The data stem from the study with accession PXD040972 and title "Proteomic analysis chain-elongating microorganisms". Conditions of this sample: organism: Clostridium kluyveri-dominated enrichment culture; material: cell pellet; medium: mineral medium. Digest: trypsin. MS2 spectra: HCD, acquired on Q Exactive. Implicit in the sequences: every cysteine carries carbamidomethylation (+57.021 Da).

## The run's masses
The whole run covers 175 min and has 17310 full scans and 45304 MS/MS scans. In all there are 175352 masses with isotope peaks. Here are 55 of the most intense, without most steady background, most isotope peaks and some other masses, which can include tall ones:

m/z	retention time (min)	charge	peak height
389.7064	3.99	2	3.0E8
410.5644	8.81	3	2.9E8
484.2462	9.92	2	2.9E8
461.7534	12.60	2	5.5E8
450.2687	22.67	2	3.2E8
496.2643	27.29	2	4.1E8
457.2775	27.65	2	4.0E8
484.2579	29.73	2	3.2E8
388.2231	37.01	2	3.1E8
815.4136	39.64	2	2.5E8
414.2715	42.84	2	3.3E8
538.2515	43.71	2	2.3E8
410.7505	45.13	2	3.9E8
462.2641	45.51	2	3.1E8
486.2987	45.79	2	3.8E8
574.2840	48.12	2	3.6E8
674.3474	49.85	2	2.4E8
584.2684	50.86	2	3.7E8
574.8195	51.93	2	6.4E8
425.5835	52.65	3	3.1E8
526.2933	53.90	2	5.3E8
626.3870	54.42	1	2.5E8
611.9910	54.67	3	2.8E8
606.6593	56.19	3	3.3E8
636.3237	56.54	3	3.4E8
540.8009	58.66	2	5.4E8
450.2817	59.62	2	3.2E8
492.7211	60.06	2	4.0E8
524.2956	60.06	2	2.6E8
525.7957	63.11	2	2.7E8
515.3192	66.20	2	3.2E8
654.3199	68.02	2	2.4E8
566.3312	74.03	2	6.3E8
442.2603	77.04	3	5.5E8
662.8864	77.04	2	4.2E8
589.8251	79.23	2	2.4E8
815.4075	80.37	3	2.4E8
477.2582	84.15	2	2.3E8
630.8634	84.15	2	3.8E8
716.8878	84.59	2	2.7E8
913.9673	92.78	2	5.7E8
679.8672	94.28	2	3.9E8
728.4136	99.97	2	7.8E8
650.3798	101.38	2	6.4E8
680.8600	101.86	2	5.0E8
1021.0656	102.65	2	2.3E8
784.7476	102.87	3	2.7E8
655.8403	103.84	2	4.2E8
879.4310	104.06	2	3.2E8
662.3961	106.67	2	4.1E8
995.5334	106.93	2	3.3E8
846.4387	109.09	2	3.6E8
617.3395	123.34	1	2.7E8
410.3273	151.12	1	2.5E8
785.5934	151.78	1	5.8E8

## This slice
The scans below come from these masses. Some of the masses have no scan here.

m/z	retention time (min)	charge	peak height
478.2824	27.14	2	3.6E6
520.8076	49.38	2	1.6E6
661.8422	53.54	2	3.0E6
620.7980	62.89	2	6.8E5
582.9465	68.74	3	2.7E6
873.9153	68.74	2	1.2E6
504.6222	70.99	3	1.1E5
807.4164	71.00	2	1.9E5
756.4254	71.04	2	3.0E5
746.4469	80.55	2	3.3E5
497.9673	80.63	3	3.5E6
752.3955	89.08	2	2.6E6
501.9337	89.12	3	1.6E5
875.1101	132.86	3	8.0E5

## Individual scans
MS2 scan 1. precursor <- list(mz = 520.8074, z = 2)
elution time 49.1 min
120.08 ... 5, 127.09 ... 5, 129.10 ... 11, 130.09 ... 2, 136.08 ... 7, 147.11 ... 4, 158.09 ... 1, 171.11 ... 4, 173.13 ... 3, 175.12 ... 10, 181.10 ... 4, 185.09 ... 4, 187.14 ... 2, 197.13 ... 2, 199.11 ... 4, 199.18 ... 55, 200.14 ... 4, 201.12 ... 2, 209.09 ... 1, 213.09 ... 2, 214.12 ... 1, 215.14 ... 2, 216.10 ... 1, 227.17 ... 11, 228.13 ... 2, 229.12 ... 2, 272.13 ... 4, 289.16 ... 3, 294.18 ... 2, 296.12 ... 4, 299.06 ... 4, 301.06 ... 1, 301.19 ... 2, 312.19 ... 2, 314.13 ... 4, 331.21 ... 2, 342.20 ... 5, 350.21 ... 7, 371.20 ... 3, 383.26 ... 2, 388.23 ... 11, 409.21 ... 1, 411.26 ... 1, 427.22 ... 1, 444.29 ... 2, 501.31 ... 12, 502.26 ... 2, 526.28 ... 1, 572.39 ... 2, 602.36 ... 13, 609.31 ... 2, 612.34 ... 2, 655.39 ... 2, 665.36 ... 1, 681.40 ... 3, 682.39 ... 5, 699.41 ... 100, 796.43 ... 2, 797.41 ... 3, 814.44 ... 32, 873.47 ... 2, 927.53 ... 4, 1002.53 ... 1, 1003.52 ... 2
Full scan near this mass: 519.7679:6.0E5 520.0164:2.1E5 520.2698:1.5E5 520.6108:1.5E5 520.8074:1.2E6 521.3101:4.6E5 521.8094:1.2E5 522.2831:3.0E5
Putative IDs:
#1 IIDPTIVNR, 0.99
Peaks accounted for: {"158.09": "y1-NH3", "171.11": "int(PT-CO)", "175.12": "y1", "181.10": "int(PT-H2O)", "185.09": "int(DP-CO)", "187.14": "int(TI-CO)", "197.13": "int(TI-H2O)", "199.11": "int(PT)", "199.18": "a2", "201.12": "int(ID-CO)", "213.09": "int(DP)", "214.12": "int(VN)", "215.14": "int(TI)", "227.17": "b2", "229.12": "int(ID)", "272.13": "y2-NH3", "289.16": "y2", "294.18": "int(PTI-H2O)", "296.12": "int(DPT-H2O)", "312.19": "int(PTI)", "314.13": "int(DPT)", "342.20": "b3", "350.21": "y6²⁺", "371.20": "y3-NH3", "388.23": "y3", "411.26": "int(PTIV)", "427.22": "int(IDPT)", "501.31": "y4", "602.36": "y5", "681.40": "y6-H2O", "682.39": "y6-NH3", "699.41": "y6", "796.43": "y7-H2O", "797.41": "y7-NH3", "814.44": "y7", "927.53": "y8"}

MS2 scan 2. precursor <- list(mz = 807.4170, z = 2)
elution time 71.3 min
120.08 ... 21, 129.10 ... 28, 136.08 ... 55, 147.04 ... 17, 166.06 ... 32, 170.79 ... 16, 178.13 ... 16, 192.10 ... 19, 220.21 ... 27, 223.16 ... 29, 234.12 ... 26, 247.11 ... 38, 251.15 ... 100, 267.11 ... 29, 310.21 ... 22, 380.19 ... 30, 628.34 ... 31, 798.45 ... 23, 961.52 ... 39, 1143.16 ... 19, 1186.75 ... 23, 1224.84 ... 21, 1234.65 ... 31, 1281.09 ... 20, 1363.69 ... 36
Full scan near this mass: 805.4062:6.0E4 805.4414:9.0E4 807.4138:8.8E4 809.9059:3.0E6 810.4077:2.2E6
Putative IDs:
#1 LHESSVYGLPELNR, 0.90
Peaks accounted for: {"136.08": "imm. Y", "223.16": "a2", "251.15": "b2", "267.11": "int(HE)", "380.19": "b3", "628.34": "y5", "798.45": "y7", "961.52": "y8", "1234.65": "y11", "1363.69": "y12"}

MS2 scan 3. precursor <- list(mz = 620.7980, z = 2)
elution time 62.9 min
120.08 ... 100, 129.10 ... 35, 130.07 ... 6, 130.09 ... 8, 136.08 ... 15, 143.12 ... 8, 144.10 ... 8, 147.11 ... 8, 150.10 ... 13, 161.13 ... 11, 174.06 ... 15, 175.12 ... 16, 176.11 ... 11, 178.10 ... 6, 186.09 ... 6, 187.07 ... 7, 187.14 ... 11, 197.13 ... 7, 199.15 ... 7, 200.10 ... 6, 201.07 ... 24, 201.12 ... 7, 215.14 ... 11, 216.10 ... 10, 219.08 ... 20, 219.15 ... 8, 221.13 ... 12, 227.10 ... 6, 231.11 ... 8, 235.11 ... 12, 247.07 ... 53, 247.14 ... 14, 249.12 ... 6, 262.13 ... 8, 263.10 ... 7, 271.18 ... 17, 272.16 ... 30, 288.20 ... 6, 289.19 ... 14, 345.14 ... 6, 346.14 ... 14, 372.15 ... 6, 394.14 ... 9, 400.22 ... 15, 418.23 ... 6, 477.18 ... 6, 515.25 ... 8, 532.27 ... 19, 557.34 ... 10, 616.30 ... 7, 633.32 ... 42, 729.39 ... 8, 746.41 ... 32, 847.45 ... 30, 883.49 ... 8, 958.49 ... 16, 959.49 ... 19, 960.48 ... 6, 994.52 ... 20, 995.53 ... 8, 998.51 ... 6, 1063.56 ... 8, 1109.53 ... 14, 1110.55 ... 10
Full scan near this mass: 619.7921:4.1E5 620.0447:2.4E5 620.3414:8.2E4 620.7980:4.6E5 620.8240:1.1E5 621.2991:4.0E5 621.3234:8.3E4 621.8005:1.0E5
Putative IDs:
#1 MDFTLTNEQK(+14.02), 0.35
Peaks accounted for: {"120.08": "imm. F", "143.12": "y1-H2O", "144.10": "y1-NH3", "161.13": "y1", "187.14": "int(TL-CO)", "197.13": "int(TL-H2O)", "215.14": "int(TL)", "216.10": "int(TN)", "219.08": "a2", "221.13": "int(FT-CO)", "231.11": "int(FT-H2O)", "235.11": "int(DF-CO)", "247.07": "b2", "249.12": "int(FT)", "263.10": "int(DF)", "271.18": "y2-H2O", "272.16": "y2-NH3", "289.19": "y2", "345.14": "int(TNE)", "372.15": "int(NEQ)", "394.14": "b3", "400.22": "y3-H2O", "418.23": "y3", "477.18": "b4-H2O", "515.25": "y4-NH3", "532.27": "y4", "616.30": "y5-NH3", "633.32": "y5", "746.41": "y6", "847.45": "y7", "994.52": "y8", "1109.53": "y9"}

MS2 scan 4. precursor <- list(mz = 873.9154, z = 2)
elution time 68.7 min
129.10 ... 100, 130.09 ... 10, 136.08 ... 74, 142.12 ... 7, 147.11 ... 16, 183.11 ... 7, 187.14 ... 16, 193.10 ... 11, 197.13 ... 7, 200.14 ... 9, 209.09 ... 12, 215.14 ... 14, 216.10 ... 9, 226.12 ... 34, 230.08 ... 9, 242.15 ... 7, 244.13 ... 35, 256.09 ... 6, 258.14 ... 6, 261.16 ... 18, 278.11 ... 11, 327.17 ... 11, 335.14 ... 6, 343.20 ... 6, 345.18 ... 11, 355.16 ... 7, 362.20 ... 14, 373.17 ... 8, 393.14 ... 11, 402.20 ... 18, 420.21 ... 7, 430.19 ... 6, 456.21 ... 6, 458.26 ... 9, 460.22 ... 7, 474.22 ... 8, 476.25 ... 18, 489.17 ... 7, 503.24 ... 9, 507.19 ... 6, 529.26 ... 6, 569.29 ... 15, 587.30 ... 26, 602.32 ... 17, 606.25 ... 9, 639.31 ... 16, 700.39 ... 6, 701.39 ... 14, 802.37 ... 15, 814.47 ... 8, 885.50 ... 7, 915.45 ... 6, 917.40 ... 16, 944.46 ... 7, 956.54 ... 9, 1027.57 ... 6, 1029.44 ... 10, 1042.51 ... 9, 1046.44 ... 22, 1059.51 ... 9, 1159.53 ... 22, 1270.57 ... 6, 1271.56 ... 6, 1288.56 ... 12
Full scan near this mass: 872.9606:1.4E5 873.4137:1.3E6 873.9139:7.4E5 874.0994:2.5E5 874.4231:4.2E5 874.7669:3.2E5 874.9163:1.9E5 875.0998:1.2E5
Putative IDs:
#1 ITDKEIEDYYNTNK as its M+1 isotope, 0.99
Peaks accounted for: {"129.10": "y1-H2O", "130.09": "y1-NH3", "136.08": "imm. Y", "147.11": "y1", "187.14": "a2", "197.13": "b2-H2O", "215.14": "b2", "216.10": "int(NT)", "244.13": "y2-NH3", "258.14": "int(KE)", "261.16": "y2", "278.11": "int(YN)", "345.18": "y3-NH3", "355.16": "int(DKE-H2O)", "362.20": "y3", "373.17": "int(DKE)", "458.26": "b4", "474.22": "int(TDKE)", "476.25": "y4", "569.29": "b5-H2O", "587.30": "b5", "639.31": "y5", "700.39": "b6", "802.37": "y6", "917.40": "y7", "944.46": "b8", "1046.44": "y8", "1159.53": "y9", "1270.57": "b10", "1271.56": "y10-NH3", "1288.56": "y10"}

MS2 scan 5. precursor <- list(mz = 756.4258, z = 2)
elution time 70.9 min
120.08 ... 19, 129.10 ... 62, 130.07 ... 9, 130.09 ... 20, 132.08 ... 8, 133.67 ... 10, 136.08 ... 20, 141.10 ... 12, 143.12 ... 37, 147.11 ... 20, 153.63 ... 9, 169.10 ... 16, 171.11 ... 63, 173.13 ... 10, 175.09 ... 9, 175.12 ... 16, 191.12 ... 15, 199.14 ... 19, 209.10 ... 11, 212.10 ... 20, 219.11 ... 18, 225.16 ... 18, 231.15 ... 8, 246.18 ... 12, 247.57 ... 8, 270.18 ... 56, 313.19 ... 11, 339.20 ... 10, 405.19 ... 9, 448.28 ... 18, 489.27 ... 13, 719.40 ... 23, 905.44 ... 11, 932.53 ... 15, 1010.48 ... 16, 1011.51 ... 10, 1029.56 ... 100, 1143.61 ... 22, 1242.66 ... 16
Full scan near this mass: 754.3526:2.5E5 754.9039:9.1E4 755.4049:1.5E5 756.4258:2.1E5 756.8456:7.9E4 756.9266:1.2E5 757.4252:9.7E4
Putative IDs:
#1 AVVVNPNVGVDSLTK, 0.99
Peaks accounted for: {"129.10": "y1-H2O", "130.09": "y1-NH3", "143.12": "a2", "147.11": "y1", "171.11": "b2", "199.14": "int(VV)", "212.10": "int(NP)", "270.18": "b3", "313.19": "int(VVN)", "448.28": "y4", "719.40": "y7", "932.53": "b10-NH3", "1029.56": "y10", "1143.61": "y11", "1242.66": "y12"}

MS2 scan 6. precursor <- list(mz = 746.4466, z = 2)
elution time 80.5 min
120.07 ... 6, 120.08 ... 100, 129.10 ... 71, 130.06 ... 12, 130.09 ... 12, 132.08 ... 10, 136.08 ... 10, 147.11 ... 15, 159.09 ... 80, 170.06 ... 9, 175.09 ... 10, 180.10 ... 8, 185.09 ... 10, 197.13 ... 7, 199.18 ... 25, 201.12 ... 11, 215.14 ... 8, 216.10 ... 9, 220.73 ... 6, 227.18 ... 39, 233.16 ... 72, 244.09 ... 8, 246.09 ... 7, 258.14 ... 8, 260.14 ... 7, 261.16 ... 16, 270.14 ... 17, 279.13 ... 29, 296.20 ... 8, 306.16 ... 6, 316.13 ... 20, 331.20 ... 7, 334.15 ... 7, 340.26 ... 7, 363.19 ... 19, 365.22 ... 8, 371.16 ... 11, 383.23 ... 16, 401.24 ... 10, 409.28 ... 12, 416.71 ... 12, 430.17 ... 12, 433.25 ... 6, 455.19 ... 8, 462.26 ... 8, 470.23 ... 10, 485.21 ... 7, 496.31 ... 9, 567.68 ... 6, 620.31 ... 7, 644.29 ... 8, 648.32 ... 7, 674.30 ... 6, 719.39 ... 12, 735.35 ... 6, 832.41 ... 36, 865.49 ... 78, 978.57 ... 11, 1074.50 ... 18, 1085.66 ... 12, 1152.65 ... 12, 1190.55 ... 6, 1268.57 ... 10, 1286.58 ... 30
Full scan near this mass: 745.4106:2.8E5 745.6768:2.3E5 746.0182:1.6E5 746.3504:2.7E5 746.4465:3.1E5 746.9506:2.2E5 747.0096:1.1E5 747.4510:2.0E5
Putative IDs:
#1 ILLSSLPGVAASHVK, 0.90
Peaks accounted for: {"129.10": "y1-H2O", "130.09": "y1-NH3", "147.11": "y1", "199.18": "a2", "227.18": "b2", "340.26": "b3", "401.24": "int(LLSS)", "409.28": "b4-H2O", "433.25": "y9²⁺", "496.31": "b5-H2O", "865.49": "y9", "978.57": "y10"}

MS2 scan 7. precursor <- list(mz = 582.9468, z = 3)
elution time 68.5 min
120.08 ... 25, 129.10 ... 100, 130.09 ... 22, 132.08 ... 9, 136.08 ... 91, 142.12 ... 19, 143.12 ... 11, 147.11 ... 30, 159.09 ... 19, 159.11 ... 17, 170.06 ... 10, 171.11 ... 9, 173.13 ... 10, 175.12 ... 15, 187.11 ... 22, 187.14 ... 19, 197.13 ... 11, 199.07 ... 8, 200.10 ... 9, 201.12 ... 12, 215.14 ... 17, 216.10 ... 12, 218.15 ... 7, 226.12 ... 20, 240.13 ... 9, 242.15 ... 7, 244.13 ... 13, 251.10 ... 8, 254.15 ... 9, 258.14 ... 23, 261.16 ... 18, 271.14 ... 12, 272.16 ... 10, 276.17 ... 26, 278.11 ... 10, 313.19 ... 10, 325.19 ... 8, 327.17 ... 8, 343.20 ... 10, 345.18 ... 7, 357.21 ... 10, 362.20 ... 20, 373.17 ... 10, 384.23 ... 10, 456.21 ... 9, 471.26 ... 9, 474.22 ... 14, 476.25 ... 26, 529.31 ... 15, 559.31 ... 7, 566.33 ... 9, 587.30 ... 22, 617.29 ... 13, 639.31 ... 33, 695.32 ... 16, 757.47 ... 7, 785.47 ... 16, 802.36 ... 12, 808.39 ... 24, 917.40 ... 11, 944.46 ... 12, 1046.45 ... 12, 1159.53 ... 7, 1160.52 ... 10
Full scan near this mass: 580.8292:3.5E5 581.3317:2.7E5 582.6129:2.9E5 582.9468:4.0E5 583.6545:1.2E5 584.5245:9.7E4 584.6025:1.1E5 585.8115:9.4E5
Putative IDs:
#1 ITDKEIEDYYNTNK as its M+1 isotope, 0.99
Peaks accounted for: {"129.10": "y1-H2O", "130.09": "y1-NH3", "136.08": "imm. Y", "147.11": "y1", "187.14": "a2", "197.13": "b2-H2O", "215.14": "b2", "244.13": "y2-NH3", "261.16": "y2", "345.18": "y3-NH3", "362.20": "y3", "373.17": "int(DKE)", "474.22": "int(TDKE)", "476.25": "y4", "559.31": "a5", "587.30": "b5", "639.31": "y5", "917.40": "y7", "944.46": "b8", "1046.45": "y8", "1159.53": "y9", "1160.52": "y9 M+1"}

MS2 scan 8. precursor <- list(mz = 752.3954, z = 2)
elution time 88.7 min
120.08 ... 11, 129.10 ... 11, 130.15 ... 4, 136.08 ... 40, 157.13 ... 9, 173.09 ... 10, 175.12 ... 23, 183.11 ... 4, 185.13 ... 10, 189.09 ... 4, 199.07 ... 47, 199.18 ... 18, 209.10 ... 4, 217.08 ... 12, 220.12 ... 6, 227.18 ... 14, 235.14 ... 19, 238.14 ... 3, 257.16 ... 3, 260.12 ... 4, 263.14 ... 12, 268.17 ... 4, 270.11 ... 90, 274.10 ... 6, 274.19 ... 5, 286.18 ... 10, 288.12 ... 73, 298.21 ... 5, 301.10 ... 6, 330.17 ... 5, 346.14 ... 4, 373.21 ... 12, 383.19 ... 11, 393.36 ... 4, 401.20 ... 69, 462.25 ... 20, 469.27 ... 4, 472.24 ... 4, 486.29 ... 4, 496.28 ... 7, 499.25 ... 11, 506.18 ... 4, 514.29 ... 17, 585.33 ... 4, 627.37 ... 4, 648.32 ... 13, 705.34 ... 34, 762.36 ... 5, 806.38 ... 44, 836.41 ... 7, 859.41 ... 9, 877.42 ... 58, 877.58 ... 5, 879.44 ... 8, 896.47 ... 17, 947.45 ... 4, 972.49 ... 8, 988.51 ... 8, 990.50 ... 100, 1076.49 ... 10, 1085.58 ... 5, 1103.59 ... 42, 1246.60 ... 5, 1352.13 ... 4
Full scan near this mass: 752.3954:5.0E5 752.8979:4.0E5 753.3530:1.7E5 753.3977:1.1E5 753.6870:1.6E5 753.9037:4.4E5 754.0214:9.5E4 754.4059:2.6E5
Putative IDs:
#1 DTALILATGGEGMVR, 0.99
Peaks accounted for: {"157.13": "int(AL-CO)", "173.09": "int(TA)", "175.12": "y1", "185.13": "int(AL)", "189.09": "a2", "199.07": "b2-H2O", "199.18": "int(LI-CO)", "217.08": "b2", "227.18": "int(LI)", "257.16": "y2-NH3", "260.12": "a3", "270.11": "b3-H2O", "274.19": "y2", "286.18": "int(TAL)", "288.12": "b3", "298.21": "int(ALI)", "373.21": "a4", "383.19": "b4-H2O", "401.20": "b4", "462.25": "y4", "486.29": "a5", "496.28": "b5-H2O", "514.29": "b5", "627.37": "b6", "648.32": "y6", "705.34": "y7", "806.38": "y8", "859.41": "y9-H2O", "877.42": "y9", "972.49": "y10-H2O", "990.50": "y10", "1085.58": "y11-H2O", "1103.59": "y11"}

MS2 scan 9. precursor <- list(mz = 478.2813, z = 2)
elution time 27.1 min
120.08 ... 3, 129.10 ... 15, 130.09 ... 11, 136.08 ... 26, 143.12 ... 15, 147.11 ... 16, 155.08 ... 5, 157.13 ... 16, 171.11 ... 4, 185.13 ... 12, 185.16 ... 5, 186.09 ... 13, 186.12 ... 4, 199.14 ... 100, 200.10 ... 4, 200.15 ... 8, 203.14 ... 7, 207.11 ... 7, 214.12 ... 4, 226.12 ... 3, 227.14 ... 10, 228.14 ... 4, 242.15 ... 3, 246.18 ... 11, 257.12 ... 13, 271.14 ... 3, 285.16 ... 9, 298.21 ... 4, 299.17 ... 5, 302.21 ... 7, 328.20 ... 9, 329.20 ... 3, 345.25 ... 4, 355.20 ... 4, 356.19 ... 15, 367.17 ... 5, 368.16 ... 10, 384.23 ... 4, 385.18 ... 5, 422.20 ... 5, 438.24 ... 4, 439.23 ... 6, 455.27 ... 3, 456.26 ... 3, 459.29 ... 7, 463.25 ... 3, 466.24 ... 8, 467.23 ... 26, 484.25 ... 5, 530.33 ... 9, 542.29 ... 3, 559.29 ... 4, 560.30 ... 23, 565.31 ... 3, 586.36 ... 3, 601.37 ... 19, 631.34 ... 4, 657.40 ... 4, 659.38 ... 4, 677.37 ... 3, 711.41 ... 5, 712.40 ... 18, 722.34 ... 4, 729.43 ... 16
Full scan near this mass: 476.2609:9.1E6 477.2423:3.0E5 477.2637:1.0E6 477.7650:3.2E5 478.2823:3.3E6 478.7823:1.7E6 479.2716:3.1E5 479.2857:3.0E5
Putative IDs:
#1 (+42.01)-AIQAPKGTK, 0.60
Peaks accounted for: {"129.10": "y1-H2O", "130.09": "y1-NH3", "147.11": "y1", "199.14": "a2", "200.15": "a2 M+1", "227.14": "b2", "355.20": "b3", "384.23": "int(PKGT)", "530.33": "y5", "601.37": "y6", "711.41": "y7-H2O", "712.40": "y7-NH3", "729.43": "y7"}

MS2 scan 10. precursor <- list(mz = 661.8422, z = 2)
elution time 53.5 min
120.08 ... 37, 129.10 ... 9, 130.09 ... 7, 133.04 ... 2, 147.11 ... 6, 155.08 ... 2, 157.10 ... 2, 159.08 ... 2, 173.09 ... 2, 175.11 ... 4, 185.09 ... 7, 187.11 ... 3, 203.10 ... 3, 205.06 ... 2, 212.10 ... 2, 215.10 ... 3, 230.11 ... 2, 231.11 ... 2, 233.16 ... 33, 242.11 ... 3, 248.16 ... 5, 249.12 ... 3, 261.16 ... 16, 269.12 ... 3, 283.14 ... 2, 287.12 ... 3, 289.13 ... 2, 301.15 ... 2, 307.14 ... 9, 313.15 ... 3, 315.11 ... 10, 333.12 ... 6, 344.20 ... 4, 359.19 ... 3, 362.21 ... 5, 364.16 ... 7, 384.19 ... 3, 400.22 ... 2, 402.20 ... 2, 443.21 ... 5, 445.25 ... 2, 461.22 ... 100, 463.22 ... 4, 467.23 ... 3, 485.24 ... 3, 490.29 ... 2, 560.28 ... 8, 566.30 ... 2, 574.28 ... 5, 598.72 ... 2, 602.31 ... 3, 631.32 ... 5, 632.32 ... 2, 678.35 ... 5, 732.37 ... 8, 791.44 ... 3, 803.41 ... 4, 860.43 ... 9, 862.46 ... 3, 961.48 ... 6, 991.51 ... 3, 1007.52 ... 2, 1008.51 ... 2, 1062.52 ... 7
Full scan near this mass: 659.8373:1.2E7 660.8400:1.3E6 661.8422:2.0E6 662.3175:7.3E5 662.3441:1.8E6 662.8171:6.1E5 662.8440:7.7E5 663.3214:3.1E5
Putative IDs:
#1 LFTTGATAVPGCK, 0.99
Peaks accounted for: {"120.08": "imm. F", "129.10": "y1-H2O", "130.09": "y1-NH3", "133.04": "imm. C(cam)", "147.11": "y1", "155.08": "int(PG)", "159.08": "int(TG)", "173.09": "int(AT)", "175.11": "int(TT-CO)", "185.09": "int(TT-H2O)", "203.10": "int(TT)", "212.10": "int(TGA-H2O)", "230.11": "int(TGA)", "231.11": "int(FT-H2O)", "233.16": "a2", "249.12": "int(FT)", "261.16": "b2", "289.13": "y2-H2O", "301.15": "int(GATA)", "307.14": "y2", "315.11": "int(PGC)", "344.20": "b3-H2O", "362.21": "b3", "364.16": "y3", "443.21": "y4-H2O", "445.25": "b4-H2O", "461.22": "y4", "560.28": "y5", "631.32": "y6", "732.37": "y7", "803.41": "y8", "860.43": "y9", "862.46": "b9", "961.48": "y10", "1062.52": "y11"}
Likely also present: M(+15.99)GQEALGMIETK (2+, m/z 662.32): b2 205.06, y2 248.16, b3 333.12, y4 490.29, y6 678.35, y7 791.44, y9 991.51

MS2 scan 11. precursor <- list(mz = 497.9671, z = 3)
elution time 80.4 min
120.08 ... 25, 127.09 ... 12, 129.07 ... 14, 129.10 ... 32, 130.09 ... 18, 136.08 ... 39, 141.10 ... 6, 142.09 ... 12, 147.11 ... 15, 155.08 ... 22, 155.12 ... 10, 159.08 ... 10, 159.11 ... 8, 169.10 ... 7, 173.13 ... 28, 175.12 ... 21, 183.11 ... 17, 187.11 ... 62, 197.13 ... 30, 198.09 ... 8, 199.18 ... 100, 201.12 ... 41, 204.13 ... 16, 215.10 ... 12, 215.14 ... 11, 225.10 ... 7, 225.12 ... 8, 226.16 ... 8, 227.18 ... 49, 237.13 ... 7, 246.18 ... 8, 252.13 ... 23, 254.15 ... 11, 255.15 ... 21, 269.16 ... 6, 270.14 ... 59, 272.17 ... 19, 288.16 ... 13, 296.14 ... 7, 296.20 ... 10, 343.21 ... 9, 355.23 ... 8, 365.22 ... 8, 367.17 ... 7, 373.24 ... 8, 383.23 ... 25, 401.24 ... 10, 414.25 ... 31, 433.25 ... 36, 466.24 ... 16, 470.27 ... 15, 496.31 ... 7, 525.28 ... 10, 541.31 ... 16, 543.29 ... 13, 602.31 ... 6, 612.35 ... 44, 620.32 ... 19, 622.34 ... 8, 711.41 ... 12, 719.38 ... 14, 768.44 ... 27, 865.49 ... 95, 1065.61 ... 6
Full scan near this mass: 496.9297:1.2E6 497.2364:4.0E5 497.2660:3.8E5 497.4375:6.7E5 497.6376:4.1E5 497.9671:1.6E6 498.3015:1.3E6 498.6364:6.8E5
Same neutral mass as scan 6, at another charge and at about the same time. The peaks in common include scan 6's b2, y1, y9 and y9²⁺.
Putative IDs:
#1 ILLSSLPGVAASHVK, 0.99
Peaks accounted for: {"129.10": "y1-H2O", "130.09": "y1-NH3", "147.11": "y1", "199.18": "a2", "227.18": "b2", "246.18": "y2", "254.15": "int(PGV)", "270.14": "int(LSS-H2O)", "288.16": "int(LSS)", "296.14": "int(ASH)", "367.17": "int(AASH)", "401.24": "int(LLSS)", "433.25": "y9²⁺", "470.27": "y4", "496.31": "b5-H2O", "541.31": "y5", "612.35": "y6", "711.41": "y7", "768.44": "y8", "865.49": "y9", "1065.61": "y11"}

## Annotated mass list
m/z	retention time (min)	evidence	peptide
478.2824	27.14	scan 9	(+42.01)-AIQAPKGTK (uncertain)
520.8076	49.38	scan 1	IIDPTIVNR
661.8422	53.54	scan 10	LFTTGATAVPGCK
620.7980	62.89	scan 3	MDFTLTNEQK(+14.02) (only a guess)
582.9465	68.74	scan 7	ITDKEIEDYYNTNK as its M+1 isotope
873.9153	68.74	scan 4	ITDKEIEDYYNTNK as its M+1 isotope
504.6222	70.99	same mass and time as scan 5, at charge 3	AVVVNPNVGVDSLTK
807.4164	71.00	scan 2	LHESSVYGLPELNR
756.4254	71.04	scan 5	AVVVNPNVGVDSLTK
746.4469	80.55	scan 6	ILLSSLPGVAASHVK
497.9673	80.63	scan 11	ILLSSLPGVAASHVK
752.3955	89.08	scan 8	DTALILATGGEGMVR
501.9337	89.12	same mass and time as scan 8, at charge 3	DTALILATGGEGMVR
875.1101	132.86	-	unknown